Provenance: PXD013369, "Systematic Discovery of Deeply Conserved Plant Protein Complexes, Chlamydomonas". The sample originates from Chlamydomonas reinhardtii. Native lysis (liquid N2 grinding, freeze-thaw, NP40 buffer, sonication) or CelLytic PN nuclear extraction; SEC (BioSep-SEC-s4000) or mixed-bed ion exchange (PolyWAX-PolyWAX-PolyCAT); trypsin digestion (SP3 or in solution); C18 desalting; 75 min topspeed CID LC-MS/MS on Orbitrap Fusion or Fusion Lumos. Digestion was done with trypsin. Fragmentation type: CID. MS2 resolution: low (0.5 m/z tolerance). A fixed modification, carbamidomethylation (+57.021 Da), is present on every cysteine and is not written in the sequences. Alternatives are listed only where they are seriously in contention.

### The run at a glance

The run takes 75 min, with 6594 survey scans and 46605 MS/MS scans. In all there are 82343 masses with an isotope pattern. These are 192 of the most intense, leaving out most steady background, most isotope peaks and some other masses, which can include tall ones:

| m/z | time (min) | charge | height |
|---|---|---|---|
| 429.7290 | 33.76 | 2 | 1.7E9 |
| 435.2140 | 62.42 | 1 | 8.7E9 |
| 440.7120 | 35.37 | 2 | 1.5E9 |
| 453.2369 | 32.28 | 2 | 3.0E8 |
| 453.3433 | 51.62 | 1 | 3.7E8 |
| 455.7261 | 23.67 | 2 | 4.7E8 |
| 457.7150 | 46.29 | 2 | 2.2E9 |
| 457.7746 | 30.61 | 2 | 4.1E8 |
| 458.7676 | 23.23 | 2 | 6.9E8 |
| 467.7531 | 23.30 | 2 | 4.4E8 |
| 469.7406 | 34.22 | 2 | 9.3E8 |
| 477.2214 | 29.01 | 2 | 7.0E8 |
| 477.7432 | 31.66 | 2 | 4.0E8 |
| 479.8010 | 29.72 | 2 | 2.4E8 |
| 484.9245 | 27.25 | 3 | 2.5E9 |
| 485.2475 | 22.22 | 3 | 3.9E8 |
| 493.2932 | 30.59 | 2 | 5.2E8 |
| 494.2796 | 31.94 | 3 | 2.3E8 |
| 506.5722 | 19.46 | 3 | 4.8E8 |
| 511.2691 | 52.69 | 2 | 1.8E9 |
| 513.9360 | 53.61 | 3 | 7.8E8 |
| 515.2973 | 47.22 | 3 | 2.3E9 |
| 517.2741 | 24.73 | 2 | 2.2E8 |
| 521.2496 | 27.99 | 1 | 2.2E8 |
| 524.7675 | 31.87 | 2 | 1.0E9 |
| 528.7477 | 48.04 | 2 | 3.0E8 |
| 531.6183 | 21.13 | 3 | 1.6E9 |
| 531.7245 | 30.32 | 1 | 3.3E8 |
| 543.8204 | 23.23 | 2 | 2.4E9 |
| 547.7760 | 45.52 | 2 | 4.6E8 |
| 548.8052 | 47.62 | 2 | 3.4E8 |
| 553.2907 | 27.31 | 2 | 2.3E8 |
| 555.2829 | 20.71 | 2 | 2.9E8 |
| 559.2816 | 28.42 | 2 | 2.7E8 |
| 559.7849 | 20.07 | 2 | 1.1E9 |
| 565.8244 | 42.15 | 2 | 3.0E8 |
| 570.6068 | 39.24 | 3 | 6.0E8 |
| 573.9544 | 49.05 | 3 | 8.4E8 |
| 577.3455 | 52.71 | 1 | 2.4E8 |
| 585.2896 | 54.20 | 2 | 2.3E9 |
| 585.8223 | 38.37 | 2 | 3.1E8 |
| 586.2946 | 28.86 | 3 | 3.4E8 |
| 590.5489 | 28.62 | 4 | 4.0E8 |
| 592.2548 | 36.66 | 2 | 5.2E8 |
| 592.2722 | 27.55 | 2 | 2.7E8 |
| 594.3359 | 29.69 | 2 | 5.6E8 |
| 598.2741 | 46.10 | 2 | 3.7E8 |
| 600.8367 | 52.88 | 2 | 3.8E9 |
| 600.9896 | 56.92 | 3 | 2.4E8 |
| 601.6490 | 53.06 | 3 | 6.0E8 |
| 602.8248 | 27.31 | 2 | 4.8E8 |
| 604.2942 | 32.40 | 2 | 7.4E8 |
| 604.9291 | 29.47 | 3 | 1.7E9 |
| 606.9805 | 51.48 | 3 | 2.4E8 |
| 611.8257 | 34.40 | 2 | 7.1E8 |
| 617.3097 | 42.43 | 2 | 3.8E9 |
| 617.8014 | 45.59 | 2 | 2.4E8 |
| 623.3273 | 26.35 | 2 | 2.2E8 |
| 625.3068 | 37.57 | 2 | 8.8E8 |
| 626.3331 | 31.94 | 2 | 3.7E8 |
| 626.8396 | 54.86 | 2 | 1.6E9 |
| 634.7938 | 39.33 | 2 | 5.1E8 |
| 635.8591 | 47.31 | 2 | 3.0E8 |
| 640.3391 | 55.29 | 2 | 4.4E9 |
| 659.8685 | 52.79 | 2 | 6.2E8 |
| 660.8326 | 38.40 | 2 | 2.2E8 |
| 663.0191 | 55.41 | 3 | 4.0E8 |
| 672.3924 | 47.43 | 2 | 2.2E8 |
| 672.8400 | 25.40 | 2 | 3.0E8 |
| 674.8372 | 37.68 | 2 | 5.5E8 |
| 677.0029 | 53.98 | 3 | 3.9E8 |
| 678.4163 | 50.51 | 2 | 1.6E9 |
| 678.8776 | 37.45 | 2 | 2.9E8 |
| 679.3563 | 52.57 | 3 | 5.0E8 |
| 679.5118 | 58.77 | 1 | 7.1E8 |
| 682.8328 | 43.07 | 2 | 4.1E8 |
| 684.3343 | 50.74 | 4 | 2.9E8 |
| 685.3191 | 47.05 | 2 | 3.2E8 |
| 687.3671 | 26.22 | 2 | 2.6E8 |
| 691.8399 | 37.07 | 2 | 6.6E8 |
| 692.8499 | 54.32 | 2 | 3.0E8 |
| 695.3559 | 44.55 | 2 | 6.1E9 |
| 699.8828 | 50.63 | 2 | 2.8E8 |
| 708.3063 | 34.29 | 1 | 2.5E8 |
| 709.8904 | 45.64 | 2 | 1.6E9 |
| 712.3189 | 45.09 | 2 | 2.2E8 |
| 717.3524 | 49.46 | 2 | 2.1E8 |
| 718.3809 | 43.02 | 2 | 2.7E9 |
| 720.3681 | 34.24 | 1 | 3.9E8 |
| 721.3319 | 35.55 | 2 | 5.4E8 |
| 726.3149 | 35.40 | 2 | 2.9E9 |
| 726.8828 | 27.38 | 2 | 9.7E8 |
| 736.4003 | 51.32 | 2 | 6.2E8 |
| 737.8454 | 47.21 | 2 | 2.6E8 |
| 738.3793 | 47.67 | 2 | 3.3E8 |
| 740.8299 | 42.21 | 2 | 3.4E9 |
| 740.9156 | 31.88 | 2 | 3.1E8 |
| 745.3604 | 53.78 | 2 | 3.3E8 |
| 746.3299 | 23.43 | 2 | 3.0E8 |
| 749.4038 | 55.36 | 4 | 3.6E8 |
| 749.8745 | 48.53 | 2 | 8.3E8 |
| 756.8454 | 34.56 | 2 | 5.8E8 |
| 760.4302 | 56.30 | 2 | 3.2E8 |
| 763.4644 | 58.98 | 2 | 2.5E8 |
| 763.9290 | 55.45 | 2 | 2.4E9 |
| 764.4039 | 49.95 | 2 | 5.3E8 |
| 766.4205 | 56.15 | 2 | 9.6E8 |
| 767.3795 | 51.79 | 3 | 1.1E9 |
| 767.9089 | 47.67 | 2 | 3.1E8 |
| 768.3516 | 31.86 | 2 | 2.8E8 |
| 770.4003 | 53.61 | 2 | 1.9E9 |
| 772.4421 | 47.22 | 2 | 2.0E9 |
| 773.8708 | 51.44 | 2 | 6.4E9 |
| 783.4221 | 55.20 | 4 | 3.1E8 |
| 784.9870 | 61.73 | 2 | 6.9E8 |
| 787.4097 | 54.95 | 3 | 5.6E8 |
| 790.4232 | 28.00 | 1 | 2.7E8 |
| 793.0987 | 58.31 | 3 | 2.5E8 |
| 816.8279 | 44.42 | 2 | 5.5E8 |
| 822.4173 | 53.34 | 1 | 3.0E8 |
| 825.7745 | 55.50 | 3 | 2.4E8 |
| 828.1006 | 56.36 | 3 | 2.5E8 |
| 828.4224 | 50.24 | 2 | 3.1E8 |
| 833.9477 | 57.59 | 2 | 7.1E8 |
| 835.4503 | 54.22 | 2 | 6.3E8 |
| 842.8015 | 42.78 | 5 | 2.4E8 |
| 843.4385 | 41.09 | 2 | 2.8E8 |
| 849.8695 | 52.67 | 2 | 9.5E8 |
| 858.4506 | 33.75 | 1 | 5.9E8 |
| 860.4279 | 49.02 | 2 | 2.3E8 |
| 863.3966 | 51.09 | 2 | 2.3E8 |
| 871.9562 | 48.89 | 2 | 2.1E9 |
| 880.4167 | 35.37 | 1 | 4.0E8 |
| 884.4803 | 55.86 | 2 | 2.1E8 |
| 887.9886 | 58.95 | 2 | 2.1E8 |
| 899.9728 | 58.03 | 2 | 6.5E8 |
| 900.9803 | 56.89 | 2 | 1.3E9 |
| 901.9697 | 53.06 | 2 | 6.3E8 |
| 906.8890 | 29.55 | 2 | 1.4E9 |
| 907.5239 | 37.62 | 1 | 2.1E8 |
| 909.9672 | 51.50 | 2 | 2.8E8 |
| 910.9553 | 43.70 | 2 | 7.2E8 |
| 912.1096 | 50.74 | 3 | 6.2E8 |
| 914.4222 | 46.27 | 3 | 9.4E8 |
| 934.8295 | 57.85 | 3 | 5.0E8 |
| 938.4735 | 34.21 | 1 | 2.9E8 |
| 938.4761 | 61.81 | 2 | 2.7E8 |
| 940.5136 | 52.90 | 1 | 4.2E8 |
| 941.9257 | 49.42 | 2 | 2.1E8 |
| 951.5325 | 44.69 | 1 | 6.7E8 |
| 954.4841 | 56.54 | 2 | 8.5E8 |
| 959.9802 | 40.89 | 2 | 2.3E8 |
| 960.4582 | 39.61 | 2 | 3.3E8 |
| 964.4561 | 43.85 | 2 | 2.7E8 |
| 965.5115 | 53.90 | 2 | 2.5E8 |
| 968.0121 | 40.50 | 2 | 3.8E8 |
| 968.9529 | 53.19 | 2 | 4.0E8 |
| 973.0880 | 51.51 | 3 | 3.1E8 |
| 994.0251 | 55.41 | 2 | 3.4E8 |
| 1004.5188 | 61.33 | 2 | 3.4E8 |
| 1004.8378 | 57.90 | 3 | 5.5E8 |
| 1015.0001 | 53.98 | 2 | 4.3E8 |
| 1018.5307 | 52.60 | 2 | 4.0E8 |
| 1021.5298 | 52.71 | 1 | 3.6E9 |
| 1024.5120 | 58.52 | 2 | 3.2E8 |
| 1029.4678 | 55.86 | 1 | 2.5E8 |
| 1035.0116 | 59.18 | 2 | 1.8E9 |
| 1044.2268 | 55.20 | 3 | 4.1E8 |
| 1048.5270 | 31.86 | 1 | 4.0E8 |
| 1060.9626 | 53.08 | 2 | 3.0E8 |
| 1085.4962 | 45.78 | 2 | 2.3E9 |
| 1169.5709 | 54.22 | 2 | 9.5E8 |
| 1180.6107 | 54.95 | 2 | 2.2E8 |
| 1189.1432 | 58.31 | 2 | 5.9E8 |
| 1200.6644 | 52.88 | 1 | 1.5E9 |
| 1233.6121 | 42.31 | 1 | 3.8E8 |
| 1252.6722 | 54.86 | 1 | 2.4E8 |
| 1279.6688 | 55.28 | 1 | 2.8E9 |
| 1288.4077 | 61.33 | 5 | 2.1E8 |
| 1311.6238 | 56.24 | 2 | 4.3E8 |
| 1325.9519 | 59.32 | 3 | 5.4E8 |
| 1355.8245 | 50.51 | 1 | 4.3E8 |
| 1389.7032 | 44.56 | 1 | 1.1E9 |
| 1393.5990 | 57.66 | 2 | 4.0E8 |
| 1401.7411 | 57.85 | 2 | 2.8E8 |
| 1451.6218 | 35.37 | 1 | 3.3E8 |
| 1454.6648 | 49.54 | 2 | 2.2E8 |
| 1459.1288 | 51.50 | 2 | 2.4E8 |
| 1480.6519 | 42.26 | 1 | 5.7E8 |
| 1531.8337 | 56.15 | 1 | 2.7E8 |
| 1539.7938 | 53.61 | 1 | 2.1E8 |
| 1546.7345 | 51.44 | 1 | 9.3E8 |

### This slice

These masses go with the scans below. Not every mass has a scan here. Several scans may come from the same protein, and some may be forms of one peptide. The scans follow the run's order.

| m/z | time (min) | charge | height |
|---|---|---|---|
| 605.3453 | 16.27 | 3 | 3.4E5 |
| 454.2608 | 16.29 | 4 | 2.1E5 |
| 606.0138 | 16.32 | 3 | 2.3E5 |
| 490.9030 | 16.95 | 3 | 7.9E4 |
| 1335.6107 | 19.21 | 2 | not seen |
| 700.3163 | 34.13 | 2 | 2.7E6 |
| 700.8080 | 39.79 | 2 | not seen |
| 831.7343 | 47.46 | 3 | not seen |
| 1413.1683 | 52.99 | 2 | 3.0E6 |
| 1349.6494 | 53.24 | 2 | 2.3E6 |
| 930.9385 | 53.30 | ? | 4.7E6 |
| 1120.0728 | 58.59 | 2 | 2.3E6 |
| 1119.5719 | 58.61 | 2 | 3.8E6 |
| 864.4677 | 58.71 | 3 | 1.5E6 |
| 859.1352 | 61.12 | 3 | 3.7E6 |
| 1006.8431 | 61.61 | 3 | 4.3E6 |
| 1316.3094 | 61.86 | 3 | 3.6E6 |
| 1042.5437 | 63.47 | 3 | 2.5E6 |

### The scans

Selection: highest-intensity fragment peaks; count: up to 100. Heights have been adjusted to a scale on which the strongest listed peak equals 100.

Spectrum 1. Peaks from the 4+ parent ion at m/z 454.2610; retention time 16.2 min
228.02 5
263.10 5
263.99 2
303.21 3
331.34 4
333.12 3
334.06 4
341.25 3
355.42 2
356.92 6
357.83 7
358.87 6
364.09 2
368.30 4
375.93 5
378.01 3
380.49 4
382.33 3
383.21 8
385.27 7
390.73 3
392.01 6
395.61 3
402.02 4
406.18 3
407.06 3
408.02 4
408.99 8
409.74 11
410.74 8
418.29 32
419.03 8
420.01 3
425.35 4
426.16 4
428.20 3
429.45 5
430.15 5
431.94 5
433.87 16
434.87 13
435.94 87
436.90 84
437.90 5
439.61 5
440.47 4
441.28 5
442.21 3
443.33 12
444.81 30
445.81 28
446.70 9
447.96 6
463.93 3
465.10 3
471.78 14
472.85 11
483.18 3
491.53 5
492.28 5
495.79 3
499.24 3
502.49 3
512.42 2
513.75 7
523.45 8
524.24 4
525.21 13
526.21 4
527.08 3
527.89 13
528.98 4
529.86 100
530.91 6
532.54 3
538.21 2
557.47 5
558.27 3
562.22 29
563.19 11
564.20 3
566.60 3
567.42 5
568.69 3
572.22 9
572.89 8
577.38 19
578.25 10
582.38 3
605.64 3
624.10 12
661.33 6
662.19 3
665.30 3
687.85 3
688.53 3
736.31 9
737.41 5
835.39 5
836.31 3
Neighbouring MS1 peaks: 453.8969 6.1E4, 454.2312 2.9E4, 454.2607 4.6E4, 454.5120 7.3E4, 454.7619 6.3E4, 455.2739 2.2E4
Proposed peptide: VKLVKPHDHVVCVQR 99%
Protein: Pyruvate kinase (CHLRE_06g280950v5, A0A2K3DPM5)
Labelled peaks:
y2 303.21
y4 562.22
y5 661.33
y10++ 624.10
y13+++ 529.86
b3 341.25
b9++ 527.89
b10++ 577.38
b11+++ 418.29
b12+++ 471.78
y4 13C 563.19
y5 13C 662.19

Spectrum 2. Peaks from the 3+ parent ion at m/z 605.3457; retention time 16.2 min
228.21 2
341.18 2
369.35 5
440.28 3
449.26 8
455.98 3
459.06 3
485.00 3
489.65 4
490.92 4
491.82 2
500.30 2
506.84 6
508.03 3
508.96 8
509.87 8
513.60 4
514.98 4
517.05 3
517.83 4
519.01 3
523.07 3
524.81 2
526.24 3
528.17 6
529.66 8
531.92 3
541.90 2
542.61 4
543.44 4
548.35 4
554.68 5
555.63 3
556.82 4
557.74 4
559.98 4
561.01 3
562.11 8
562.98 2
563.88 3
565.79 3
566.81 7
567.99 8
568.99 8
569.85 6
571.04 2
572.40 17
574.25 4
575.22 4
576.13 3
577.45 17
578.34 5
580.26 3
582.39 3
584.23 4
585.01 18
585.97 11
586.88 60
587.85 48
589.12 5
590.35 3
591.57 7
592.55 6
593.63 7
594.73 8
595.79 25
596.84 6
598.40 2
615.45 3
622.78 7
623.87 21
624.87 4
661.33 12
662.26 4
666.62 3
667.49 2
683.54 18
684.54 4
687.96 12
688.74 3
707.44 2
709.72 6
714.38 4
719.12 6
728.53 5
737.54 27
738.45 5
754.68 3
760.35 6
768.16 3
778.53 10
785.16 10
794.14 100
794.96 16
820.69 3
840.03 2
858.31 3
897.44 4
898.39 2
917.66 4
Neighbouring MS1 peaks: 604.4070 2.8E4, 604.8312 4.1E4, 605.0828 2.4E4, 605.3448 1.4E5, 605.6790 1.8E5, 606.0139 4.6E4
Same neutral mass as scan 1, at another charge and at about the same time. The peaks in common include scan 1's b3, b10++, y4, y5 and y10++.
Proposed peptide: VKLVKPHDHVVCVQR 99%
Protein: Pyruvate kinase (CHLRE_06g280950v5, A0A2K3DPM5)
Labelled peaks:
y4 562.11
y5 661.33
y6 760.35
y7 897.44
y7++ 449.26
y10++ 623.87
y11++ 687.96
y12++ 737.54
y13++ 794.14
y14+++ 572.40
b3 341.18
b10++ 577.45
y4 13C 562.98
y5 13C 662.26
y7 13C 898.39

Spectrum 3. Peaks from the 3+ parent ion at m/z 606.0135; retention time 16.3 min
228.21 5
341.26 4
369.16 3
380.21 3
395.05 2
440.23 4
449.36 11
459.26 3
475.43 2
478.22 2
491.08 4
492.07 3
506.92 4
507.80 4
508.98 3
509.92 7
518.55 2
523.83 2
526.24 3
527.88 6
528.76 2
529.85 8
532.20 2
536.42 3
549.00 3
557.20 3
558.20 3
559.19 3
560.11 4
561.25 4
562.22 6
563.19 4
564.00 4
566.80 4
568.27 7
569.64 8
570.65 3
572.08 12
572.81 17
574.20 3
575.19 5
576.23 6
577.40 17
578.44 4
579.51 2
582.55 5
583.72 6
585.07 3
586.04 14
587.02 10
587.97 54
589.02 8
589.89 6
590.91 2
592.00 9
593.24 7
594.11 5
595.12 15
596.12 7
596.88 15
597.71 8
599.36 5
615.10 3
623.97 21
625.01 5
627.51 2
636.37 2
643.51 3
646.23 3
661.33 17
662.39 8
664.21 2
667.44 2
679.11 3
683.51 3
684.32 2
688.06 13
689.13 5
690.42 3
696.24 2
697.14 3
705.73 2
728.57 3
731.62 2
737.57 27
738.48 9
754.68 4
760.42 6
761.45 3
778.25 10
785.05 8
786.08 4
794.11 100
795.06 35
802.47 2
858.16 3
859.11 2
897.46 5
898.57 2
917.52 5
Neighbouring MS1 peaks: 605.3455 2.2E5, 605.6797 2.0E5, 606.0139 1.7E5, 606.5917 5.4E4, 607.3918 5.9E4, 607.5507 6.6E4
Proposed peptide: VKLVKPHDHVVCVQR selected as M+2 99%
Protein: Pyruvate kinase (CHLRE_06g280950v5, A0A2K3DPM5)
Labelled peaks:
y4 562.22
y5 661.33
y6 760.42
y7 897.46
y7++ 449.36
y10++ 623.97
y11++ 688.06
y12++ 737.57
y13++ 794.11
b2 228.21
b3 341.26
b7 802.47
b8 917.52
b10++ 577.40
y13-H2O++ 785.05
y5 13C 662.39
y6 13C 761.45
y7 13C 898.57

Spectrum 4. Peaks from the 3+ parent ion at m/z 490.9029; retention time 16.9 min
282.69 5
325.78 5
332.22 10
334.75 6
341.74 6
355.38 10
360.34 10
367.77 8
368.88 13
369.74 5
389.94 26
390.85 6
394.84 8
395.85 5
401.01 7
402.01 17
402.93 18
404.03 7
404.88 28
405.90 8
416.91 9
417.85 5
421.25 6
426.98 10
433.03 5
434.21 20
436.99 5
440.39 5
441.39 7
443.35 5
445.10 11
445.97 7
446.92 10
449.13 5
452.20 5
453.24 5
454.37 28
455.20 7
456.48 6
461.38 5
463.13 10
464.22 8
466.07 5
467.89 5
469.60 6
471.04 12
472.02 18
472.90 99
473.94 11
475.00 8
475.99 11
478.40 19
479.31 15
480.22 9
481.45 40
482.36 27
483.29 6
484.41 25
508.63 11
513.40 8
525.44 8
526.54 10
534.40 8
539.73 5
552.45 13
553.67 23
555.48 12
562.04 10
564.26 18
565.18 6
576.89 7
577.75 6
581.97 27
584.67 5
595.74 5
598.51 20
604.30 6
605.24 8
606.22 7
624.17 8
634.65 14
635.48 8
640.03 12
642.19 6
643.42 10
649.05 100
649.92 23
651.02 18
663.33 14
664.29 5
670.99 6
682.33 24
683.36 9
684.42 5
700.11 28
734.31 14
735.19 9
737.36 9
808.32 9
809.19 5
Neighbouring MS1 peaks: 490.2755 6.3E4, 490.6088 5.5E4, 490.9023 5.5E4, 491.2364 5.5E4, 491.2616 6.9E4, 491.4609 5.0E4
Proposed peptide: CHPQTIAVCQTR 99%
Protein: Glycine cleavage system P protein (CHLRE_12g534800v5, A8IVM9)
Labelled peaks:
y4 564.26
y5 663.33
y6 734.31
b5 624.17
b6 737.36
b7 808.32
b7++ 404.88
b8++ 454.37
b10++ 598.51
b11++ 649.05
y4 13C 565.18
y5 13C 664.29
y6 13C 735.19
b7 13C 809.19

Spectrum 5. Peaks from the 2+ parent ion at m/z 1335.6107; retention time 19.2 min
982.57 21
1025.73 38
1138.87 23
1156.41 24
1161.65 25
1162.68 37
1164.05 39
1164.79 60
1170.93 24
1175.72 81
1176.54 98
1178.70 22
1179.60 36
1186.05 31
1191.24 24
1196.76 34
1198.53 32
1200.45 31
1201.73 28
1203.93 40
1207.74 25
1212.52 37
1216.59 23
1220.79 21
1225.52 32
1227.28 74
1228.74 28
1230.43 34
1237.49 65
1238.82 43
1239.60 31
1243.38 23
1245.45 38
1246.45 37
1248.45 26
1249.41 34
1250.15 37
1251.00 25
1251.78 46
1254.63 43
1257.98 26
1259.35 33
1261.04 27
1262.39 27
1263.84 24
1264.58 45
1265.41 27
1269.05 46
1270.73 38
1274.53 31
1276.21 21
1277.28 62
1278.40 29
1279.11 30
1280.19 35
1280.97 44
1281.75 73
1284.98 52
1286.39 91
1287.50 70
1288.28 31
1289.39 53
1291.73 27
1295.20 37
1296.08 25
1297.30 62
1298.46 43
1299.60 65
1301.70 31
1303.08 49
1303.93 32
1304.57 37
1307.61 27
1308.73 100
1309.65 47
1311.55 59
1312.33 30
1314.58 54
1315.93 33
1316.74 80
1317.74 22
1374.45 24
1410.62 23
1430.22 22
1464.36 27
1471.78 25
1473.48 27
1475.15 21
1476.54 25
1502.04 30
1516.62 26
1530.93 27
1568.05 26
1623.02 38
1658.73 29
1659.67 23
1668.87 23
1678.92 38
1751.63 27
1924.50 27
Proposed peptide: no peptide assigned

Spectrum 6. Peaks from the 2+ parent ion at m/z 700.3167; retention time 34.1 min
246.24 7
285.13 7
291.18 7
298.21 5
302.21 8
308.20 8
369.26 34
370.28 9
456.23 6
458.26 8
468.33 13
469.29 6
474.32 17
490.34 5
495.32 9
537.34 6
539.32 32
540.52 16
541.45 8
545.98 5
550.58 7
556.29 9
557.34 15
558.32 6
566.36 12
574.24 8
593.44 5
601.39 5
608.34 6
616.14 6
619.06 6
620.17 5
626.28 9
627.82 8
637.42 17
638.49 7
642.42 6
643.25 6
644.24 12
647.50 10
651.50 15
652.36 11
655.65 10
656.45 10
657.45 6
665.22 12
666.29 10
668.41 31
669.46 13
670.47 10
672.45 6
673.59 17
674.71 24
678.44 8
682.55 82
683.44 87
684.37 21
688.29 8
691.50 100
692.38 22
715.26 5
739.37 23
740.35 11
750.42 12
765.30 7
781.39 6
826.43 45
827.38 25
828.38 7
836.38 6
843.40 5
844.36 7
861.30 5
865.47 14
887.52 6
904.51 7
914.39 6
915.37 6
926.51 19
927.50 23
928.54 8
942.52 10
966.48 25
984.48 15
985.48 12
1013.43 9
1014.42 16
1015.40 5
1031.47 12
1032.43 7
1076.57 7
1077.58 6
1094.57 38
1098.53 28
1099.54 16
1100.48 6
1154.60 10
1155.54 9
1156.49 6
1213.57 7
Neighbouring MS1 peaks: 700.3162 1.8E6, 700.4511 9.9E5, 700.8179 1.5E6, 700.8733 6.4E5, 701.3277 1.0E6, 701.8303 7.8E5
Proposed peptide: WDNGTSAEAVAAHA 99%
Protein: Glycine cleavage system P protein (CHLRE_12g534800v5, A8IVM9)
Labelled peaks:
y3 298.21
y4 369.26
y5 468.33
y6 539.32
y7 668.41
y8 739.37
y9 826.43
y10 927.50
y11 984.48
y12 1098.53
y13 1213.57
b2 302.21
b5 574.24
b8 861.30
b10 1031.47
y11-H2O 966.48
b4-NH3 456.23
b5-H2O 556.29
b6-NH3 644.24
b7-NH3 715.26
b8-H2O 843.40
b8-NH3 844.36
b9-H2O 914.39
b9-NH3 915.37
b10-H2O 1013.43
b10-NH3 1014.42
precursor-H2O++ 691.50
y4 13C 370.28
y7 13C 669.46
y8 13C 740.35
y9 13C 827.38
y10 13C 928.54
y11 13C 985.48
b10-NH3 13C 1015.40
b10 13C 1032.43
y12 13C 1099.54

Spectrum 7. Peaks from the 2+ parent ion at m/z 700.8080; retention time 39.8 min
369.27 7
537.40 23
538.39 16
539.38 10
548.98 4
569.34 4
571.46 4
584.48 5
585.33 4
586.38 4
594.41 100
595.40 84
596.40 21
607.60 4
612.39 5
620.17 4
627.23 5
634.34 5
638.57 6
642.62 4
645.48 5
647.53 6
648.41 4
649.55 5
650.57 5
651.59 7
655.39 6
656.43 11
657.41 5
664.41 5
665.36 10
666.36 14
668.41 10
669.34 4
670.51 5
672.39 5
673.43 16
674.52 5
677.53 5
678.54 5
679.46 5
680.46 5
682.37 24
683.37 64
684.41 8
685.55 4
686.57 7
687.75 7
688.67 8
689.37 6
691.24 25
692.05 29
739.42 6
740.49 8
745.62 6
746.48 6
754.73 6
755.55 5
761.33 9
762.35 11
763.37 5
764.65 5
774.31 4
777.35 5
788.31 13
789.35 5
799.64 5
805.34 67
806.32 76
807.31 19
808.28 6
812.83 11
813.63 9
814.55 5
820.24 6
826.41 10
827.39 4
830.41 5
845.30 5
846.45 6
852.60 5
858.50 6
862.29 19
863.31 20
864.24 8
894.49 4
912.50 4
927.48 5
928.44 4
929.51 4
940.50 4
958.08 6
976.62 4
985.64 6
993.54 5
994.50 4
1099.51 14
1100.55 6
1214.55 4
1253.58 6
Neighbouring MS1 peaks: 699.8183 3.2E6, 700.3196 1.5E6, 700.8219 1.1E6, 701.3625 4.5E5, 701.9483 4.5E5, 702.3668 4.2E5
Against scan 6, the neutral mass is about 0.98 Da heavier. Recurring here: scan 6's y4, y7, y8, y9 and y10.
Proposed peptide: WDN(+0.98)GTSAEAVAAHA 75%; or something else 25%
Protein: Glycine cleavage system P protein (CHLRE_12g534800v5, A8IVM9), if the peptide is right
Labelled peaks:
y4 369.27
y7 668.41
y8 739.42
y9 826.41
y10 927.48
y12 1099.51
y13 1214.55
b8 862.29
b13++ 656.43
b8-NH3 845.30
a6 634.34
precursor-H2O++ 692.05
y7 13C 669.34
y9 13C 827.39
y12 13C 1100.55

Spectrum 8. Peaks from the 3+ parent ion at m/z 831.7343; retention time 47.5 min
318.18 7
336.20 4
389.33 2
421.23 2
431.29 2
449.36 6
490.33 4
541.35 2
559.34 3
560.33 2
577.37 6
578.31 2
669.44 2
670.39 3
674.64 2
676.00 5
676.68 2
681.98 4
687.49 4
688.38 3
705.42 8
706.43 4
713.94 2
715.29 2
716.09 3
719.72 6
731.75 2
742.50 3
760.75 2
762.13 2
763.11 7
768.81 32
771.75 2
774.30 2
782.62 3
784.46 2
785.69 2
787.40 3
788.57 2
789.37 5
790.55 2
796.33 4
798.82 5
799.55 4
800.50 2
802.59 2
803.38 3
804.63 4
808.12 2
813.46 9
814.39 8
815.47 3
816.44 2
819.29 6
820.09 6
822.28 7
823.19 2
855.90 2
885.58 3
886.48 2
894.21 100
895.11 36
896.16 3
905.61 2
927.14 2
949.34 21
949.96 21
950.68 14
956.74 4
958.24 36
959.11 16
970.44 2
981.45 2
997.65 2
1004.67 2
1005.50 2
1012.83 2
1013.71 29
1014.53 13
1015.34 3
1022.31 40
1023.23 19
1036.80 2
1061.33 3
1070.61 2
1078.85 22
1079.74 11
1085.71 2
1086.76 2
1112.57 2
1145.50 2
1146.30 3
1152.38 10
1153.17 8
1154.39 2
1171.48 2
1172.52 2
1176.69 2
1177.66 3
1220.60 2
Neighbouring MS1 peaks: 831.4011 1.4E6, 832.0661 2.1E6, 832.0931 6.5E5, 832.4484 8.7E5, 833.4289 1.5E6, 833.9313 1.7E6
Proposed peptide: STFLQQPIFNTYHNEHDMLR selected as M+2 98%
Protein: Glycine cleavage system P protein (CHLRE_12g534800v5, A8IVM9)
Labelled peaks:
y14++ 894.21
y15++ 958.24
y16++ 1022.31
y17++ 1078.85
y18++ 1152.38
y18+++ 768.81
b4 449.36
b5 577.37
b6 705.42
b3-H2O 318.18
y15-H2O++ or y15-NH3++ 949.34
b5 13C 578.31
b6 13C 706.43

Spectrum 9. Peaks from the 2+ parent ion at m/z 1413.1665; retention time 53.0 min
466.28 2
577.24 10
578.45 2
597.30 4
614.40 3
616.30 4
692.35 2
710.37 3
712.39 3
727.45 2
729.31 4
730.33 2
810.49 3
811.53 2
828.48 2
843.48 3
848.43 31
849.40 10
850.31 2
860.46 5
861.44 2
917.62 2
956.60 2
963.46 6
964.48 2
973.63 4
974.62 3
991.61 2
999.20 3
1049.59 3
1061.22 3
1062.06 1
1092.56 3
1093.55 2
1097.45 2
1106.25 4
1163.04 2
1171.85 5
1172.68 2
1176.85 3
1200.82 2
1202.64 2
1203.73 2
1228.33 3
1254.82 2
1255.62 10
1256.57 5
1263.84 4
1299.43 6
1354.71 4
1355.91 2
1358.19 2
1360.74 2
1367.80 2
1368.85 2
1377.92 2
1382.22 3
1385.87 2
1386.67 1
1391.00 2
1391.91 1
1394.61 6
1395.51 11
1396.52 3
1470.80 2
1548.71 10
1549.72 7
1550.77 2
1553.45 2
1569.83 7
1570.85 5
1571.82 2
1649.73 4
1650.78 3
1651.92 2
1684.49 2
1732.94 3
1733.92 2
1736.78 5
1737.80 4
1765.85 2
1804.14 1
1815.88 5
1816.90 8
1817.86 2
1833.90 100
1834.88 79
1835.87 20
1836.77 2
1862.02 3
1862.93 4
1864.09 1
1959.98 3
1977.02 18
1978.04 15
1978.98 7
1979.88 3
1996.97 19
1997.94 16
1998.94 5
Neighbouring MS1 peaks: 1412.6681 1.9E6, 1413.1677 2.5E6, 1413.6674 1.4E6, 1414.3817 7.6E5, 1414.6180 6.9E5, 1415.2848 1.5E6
Proposed peptide: NLAALMITYPSTHGVYEDGVDEICR selected as M+1 99%
Protein: Glycine cleavage system P protein (CHLRE_12g534800v5, A8IVM9)
Labelled peaks:
y4 577.24
y5 692.35
y7 848.43
y8 963.46
y9 1092.56
y10 1255.62
y11 1354.71
y13 1548.71
y14 1649.73
y15 1736.78
y16 1833.90
y16++ 917.62
y17 1996.97
y18++ 1049.59
b6 614.40
b7 727.45
b8 828.48
b9 991.61
b14 1470.80
b15 1569.83
b16 1732.94
b17 1862.02
b18 1977.02
y12-NH3 1394.61
y16-H2O 1815.88
y16-NH3 1816.90
b5-NH3 466.28
b6-NH3 597.30
b7-NH3 710.37
b8-H2O 810.49
b9-H2O 973.63
b18-NH3 1959.98
y7 13C 849.40
y8 13C 964.48
y9 13C 1093.55
y10 13C 1256.57
y13 13C 1549.72
b15 13C 1570.85
y14 13C 1650.78
b16 13C 1733.92
y15 13C 1737.80
y16-NH3 13C 1817.86
y16 13C 1834.88
b17 13C 1862.93
b18 13C 1978.04
y17 13C 1997.94

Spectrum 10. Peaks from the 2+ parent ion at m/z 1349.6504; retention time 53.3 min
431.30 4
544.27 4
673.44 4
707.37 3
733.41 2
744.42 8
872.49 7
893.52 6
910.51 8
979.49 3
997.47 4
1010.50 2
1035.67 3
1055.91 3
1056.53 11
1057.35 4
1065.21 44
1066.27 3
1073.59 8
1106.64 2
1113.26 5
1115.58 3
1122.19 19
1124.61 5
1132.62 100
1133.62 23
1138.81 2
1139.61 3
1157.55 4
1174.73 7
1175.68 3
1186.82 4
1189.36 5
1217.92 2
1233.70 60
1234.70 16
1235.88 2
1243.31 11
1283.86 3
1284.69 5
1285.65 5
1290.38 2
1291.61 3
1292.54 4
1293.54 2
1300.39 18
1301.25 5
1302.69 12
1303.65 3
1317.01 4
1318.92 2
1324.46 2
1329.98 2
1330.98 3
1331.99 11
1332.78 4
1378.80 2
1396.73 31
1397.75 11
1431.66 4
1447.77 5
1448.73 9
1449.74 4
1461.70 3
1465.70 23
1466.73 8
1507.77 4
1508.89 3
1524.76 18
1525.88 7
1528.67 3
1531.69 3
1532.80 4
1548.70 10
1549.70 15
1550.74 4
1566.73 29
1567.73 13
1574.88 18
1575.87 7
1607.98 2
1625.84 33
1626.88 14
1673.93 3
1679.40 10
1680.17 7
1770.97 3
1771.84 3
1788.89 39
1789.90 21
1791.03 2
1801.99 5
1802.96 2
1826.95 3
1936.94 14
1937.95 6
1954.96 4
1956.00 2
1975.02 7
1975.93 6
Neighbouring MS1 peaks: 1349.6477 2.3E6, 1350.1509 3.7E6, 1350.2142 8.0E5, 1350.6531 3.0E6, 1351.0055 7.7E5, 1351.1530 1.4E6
Proposed peptide: NVLENPGWYTQYTPYQAEIAQGR 99%
Protein: Glycine cleavage system P protein (CHLRE_12g534800v5, A8IVM9)
Labelled peaks:
y4 431.30
y5 544.27
y6 673.44
y7 744.42
y8 872.49
y9 1035.67
y10 1132.62
y11 1233.70
y12 1396.73
y13 1524.76
y14 1625.84
y15 1788.89
y16 1975.02
y18++ 1065.21
y19++ 1122.19
y21++ 1243.31
b8 910.51
b9 1073.59
b10 1174.73
b11 1302.69
b12 1465.70
b13 1566.73
b15 1826.95
b16 1954.96
y10-NH3 1115.58
y12-H2O 1378.80
y13-NH3 1507.77
y15-H2O 1770.97
b7-NH3 707.37
b8-NH3 893.52
b9-NH3 1056.53
b10-NH3 1157.55
b11-H2O 1284.69
b11-NH3 1285.65
b12-H2O 1447.77
b12-NH3 1448.73
b13-H2O 1548.70
b13-NH3 1549.70
b16-H2O 1936.94
b9-NH3 13C 1057.35
y10 13C 1133.62
b10 13C 1175.68
y11 13C 1234.70
b11 13C 1303.65
y12 13C 1397.75
b12-NH3 13C 1449.74
b12 13C 1466.73
y13-NH3 13C 1508.89
y13 13C 1525.88
b13-NH3 13C 1550.74
b13 13C 1567.73
y14 13C 1626.88
y15 13C 1789.90
b16 13C 1956.00
y16 13C 1975.93

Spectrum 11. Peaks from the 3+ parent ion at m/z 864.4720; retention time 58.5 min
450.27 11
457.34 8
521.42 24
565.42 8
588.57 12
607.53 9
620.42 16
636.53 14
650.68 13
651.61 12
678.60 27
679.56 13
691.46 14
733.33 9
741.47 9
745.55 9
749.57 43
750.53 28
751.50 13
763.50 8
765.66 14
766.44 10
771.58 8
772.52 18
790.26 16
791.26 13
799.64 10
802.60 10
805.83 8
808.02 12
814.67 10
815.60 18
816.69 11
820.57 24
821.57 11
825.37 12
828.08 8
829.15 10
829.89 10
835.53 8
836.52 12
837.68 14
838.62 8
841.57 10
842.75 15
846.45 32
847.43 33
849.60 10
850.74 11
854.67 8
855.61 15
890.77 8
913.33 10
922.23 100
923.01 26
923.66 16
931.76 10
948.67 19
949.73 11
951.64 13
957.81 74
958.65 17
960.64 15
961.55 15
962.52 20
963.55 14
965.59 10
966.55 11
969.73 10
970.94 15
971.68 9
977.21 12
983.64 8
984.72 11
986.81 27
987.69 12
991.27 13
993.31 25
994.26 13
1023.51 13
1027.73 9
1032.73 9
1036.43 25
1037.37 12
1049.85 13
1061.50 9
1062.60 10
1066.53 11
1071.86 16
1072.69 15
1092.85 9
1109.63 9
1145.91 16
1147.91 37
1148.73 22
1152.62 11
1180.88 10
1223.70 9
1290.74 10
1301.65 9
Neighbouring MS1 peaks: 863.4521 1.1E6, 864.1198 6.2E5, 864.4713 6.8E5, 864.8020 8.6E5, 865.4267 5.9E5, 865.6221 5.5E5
Proposed peptide: ALLPVLAAPSPSGDQLLQEAVAM(+15.99)AGR 90%
Protein: Pyruvate kinase (CHLRE_06g280950v5, A0A2K3DPM5)
Labelled peaks:
y4 450.27
y5 521.42
y6 620.42
y7 691.46
y8 820.57
y9 948.67
y18++ 922.23
y19++ 957.81
y20++ 993.31
y21++ 1049.85
y23++ 1147.91
b6 607.53
b7 678.60
b8 749.57
b20++ 986.81
b21++ 1036.43
b22++ 1071.86
b24++ 1180.88
b7 13C 679.56
y8 13C 821.57
y9 13C 949.73

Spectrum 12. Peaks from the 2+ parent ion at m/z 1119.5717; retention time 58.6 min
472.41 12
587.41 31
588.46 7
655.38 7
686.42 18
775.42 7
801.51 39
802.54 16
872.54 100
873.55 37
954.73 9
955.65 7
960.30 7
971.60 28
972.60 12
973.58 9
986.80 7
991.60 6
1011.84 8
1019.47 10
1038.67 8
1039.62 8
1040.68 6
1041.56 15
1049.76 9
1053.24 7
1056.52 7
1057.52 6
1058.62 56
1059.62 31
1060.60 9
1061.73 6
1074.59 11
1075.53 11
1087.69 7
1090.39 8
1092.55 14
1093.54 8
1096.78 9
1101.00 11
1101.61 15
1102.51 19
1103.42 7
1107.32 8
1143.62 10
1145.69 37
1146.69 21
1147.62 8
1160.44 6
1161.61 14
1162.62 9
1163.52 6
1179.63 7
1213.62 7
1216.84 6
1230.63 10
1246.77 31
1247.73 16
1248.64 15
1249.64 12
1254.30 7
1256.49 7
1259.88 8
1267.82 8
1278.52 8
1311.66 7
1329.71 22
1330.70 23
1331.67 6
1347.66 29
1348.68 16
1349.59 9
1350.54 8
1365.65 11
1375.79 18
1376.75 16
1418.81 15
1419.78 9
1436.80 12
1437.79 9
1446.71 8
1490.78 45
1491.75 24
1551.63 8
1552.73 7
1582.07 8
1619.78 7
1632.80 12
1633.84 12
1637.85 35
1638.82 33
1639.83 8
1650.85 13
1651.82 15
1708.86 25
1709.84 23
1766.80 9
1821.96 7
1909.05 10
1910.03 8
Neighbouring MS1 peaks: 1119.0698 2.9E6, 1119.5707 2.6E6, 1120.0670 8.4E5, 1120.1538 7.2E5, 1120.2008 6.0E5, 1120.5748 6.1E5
Proposed peptide: NTISLAFDETSSVADVDALLR selected as M+1 99%
Protein: Glycine cleavage system P protein (CHLRE_12g534800v5, A8IVM9)
Labelled peaks:
y4 472.41
y5 587.41
y6 686.42
y7 801.51
y8 872.54
y9 971.60
y10 1058.62
y11 1145.69
y12 1246.77
y13 1375.79
y14 1490.78
y15 1637.85
y16 1708.86
y17 1821.96
y18 1909.05
y19++ 1011.84
b9 991.60
b10 1092.55
b11 1179.63
b13 1365.65
b14 1436.80
b15 1551.63
b16 1650.85
y10-NH3 1041.56
y15-H2O 1619.78
y20-H2O++ 1053.24
b10-H2O 1074.59
b11-H2O 1161.61
b13-H2O 1347.66
b14-H2O 1418.81
b16-H2O 1632.80
y5 13C 588.46
y7 13C 802.54
y8 13C 873.55
y9 13C 972.60
y10 13C 1059.62
b10 13C 1093.54
y11 13C 1146.69
y12 13C 1247.73
y13 13C 1376.75
b14-H2O 13C 1419.78
b14 13C 1437.79
y14 13C 1491.75
b15 13C 1552.73
y15 13C 1638.82
b16 13C 1651.82
y16 13C 1709.84
y18 13C 1910.03

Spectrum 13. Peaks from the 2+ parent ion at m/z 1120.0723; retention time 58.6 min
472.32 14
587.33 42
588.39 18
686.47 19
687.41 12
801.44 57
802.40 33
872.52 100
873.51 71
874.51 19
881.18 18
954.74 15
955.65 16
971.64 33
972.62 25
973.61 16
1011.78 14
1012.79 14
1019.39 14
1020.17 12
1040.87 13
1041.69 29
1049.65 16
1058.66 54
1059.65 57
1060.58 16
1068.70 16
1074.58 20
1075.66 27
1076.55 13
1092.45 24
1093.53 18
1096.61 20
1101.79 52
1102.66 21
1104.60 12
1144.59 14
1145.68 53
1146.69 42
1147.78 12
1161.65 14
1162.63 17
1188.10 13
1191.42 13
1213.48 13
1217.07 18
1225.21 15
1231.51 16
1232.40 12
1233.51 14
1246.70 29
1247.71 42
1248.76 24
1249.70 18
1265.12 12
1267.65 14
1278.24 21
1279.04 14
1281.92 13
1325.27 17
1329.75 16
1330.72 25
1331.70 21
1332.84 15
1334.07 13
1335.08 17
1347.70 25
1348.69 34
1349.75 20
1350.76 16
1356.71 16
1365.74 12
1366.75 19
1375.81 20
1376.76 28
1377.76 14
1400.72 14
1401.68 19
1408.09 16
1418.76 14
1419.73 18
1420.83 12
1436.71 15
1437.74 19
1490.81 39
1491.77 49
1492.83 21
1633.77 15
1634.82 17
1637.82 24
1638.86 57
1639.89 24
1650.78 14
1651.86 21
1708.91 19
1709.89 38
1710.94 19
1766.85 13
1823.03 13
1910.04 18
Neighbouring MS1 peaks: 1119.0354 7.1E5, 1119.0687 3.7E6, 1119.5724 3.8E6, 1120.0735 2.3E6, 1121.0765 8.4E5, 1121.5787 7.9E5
Proposed peptide: NTISLAFDETSSVADVDALLR selected as M+2 99%
Protein: Glycine cleavage system P protein (CHLRE_12g534800v5, A8IVM9)
Labelled peaks:
y4 472.32
y5 587.33
y6 686.47
y7 801.44
y8 872.52
y9 971.64
y10 1058.66
y11 1145.68
y12 1246.70
y13 1375.81
y14 1490.81
y15 1637.82
y16 1708.91
y19++ 1011.78
b13 1365.74
b14 1436.71
b16 1650.78
b10-H2O 1074.58
b11-H2O 1161.65
b11-NH3 1162.63
b13-H2O 1347.70
b13-NH3 1348.69
b14-H2O 1418.76
b14-NH3 1419.73
b16-NH3 1633.77
y5 13C 588.39
y7 13C 802.40
y8 13C 873.51
y9 13C 972.62
y11 13C 1146.69
b13-NH3 13C 1349.75
b14-NH3 13C 1420.83
b16-NH3 13C 1634.82

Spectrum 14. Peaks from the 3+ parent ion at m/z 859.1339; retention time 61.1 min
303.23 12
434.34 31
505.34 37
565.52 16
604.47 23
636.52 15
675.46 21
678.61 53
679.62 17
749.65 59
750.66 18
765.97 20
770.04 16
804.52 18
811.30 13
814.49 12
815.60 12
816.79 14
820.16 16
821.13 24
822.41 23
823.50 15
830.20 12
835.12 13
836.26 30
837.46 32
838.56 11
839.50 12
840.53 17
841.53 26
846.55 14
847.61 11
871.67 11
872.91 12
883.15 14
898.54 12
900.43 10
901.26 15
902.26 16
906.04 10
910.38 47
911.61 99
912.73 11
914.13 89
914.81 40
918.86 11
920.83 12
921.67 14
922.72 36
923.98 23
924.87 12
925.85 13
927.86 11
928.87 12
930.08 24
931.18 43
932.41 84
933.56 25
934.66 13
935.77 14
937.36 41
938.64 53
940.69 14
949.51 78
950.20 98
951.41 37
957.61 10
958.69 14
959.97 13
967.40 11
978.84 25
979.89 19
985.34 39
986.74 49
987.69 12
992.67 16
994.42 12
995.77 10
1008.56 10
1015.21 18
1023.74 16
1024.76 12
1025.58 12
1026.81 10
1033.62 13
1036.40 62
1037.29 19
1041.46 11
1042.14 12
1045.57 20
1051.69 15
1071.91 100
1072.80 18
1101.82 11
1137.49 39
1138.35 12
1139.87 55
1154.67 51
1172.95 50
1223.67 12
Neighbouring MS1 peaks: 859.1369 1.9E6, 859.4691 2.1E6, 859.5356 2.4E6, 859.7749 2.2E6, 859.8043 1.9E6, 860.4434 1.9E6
Against scan 11, this peptide measures about 16.01 Da lighter. Shared peaks include scan 11's b7, b8, b20++, b21++ and b22++. Moved by the same mass, divided by the ion's charge: scan 11's b24++ to 1172.95, y4 to 434.34, y5 to 505.34, y6 to 604.47, y7 to 675.46.
Proposed peptide: ALLPVLAAPSPSGDQLLQEAVAMAGR 99%
Protein: Pyruvate kinase (CHLRE_06g280950v5, A0A2K3DPM5)
Labelled peaks:
y3 303.23
y4 434.34
y5 505.34
y6 604.47
y7 675.46
y8 804.52
y9 932.41
y10 1045.57
y18++ 914.13
y19++ 949.51
y20++ 985.34
y23++ 1139.87
b7 678.61
b8 749.65
b9 846.55
b16++ 765.97
b20++ 986.74
b21++ 1036.40
b22++ 1071.91
b23++ 1137.49
b24++ 1172.95
b7 13C 679.62
b8 13C 750.66

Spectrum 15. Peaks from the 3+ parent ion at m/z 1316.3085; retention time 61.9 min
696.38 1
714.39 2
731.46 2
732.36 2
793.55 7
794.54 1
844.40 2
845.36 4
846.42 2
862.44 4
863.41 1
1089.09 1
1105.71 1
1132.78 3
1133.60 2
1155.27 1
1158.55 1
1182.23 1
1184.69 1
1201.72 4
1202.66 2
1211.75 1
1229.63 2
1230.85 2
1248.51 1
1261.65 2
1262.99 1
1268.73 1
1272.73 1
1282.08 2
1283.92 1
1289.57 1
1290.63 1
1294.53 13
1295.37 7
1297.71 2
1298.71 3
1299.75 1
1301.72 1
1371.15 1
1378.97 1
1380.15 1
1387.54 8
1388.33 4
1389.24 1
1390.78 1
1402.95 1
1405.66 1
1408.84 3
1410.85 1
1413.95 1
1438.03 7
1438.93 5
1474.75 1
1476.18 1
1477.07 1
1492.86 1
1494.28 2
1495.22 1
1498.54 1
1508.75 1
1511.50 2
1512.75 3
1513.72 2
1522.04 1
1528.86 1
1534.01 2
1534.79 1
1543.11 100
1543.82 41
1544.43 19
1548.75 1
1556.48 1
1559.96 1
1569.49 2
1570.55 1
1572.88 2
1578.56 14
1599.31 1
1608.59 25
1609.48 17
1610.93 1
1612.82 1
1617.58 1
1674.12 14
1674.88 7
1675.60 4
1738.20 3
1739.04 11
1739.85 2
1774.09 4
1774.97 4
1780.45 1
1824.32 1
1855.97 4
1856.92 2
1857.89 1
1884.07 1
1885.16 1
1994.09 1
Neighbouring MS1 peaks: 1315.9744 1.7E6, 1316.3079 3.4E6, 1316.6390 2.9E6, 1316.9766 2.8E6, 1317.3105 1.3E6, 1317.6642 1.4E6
Proposed peptide: LNATAEMMPITWPELAALHPFVPVDQAEGYAEMFR selected as M+1 85%; or something else 15%
Protein: Glycine cleavage system P protein (CHLRE_12g534800v5, A8IVM9)
Labelled peaks:
y10 1201.72
y13 1512.75
y16 1855.97
y23++ 1294.53
y24++ 1387.54
y26++ 1494.28
y27++ 1543.11
y28++ 1608.59
y31++ 1774.09
b8 862.44
y11-H2O 1298.71
b8-H2O 844.40
b8-NH3 845.36
y29++ or b31-H2O++ 1674.12
b8-NH3 13C 846.42
b8 13C 863.41
y10 13C 1202.66
y11-H2O 13C 1299.75
y13 13C 1513.72
y16 13C 1856.92

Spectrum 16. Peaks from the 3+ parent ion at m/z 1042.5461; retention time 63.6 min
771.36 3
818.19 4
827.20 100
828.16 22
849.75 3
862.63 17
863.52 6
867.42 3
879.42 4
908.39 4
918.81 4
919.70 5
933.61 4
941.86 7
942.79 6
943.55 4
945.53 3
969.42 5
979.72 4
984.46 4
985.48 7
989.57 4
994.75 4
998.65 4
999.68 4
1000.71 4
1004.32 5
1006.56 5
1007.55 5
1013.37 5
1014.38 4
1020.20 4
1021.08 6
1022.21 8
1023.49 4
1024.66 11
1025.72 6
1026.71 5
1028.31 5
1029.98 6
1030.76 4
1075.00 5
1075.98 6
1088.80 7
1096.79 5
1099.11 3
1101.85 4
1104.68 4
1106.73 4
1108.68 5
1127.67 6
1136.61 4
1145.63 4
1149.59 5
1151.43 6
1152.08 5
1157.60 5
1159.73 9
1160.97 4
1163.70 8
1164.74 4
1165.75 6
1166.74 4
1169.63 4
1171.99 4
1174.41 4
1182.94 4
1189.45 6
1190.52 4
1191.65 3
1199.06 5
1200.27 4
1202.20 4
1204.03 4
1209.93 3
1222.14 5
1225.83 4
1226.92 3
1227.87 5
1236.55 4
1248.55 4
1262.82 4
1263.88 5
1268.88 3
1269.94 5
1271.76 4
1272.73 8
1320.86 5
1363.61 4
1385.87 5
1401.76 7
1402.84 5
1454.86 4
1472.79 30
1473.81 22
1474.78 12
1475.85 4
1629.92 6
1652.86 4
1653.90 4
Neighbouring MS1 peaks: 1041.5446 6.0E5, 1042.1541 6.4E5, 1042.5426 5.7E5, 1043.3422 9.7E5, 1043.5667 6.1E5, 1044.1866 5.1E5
Proposed peptide: VCVATDLLALTMLAPPGEWGADIVIGSAQR selected as M+1 40%; or something else 60%
Protein: Glycine cleavage system P protein (CHLRE_12g534800v5, A8IVM9), if the peptide is right
Labelled peaks:
y12 1272.73
y16 1652.86
y16++ 827.20
b11 1157.60
b14 1472.79
b14-H2O 1454.86
y17++ or b17++ 862.63
b14 13C 1473.81
y16 13C 1653.90

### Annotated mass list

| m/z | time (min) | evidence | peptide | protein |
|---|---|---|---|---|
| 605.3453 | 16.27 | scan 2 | VKLVKPHDHVVCVQR | Pyruvate kinase (A0A2K3DPM5) |
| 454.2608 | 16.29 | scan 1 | VKLVKPHDHVVCVQR | Pyruvate kinase (A0A2K3DPM5) |
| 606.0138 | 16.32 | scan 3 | VKLVKPHDHVVCVQR selected as M+2 | Pyruvate kinase (A0A2K3DPM5) |
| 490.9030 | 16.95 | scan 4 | CHPQTIAVCQTR | Glycine cleavage system P protein (A8IVM9) |
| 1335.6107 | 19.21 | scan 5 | not assigned | - |
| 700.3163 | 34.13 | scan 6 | WDNGTSAEAVAAHA | Glycine cleavage system P protein (A8IVM9) |
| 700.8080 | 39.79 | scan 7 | WDN(+0.98)GTSAEAVAAHA (uncertain) | Glycine cleavage system P protein (A8IVM9), if the peptide is right |
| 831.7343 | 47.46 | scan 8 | STFLQQPIFNTYHNEHDMLR selected as M+2 | Glycine cleavage system P protein (A8IVM9) |
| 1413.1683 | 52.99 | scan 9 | NLAALMITYPSTHGVYEDGVDEICR selected as M+1 | Glycine cleavage system P protein (A8IVM9) |
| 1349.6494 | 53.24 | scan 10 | NVLENPGWYTQYTPYQAEIAQGR | Glycine cleavage system P protein (A8IVM9) |
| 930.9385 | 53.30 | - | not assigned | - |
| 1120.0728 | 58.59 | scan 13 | NTISLAFDETSSVADVDALLR selected as M+2 | Glycine cleavage system P protein (A8IVM9) |
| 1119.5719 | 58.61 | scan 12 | NTISLAFDETSSVADVDALLR selected as M+1 | Glycine cleavage system P protein (A8IVM9) |
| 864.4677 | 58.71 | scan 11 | ALLPVLAAPSPSGDQLLQEAVAM(+15.99)AGR | Pyruvate kinase (A0A2K3DPM5) |
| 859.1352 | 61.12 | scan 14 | ALLPVLAAPSPSGDQLLQEAVAMAGR | Pyruvate kinase (A0A2K3DPM5) |
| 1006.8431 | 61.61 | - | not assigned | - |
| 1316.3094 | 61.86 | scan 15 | LNATAEMMPITWPELAALHPFVPVDQAEGYAEMFR selected as M+1 | Glycine cleavage system P protein (A8IVM9) |
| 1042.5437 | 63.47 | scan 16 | VCVATDLLALTMLAPPGEWGADIVIGSAQR selected as M+1 (only a guess) | Glycine cleavage system P protein (A8IVM9), if the peptide is right |

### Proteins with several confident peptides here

- Scans 1, 2, 3, 11 and 14: 2 peptides of Pyruvate kinase (CHLRE_06g280950v5, A0A2K3DPM5). These scans cover residues 594-634 of its 732 residues.
- Scans 4, 6, 8, 9, 10, 12, 13 and 15: 7 peptides of Glycine cleavage system P protein (CHLRE_12g534800v5, A8IVM9). These scans cover residues 170-192, 247-258, 488-508, 538-557, 583-617, 712-736 and 1026-1039 of its 1039 residues. Scans 7 and 16 may belong here too.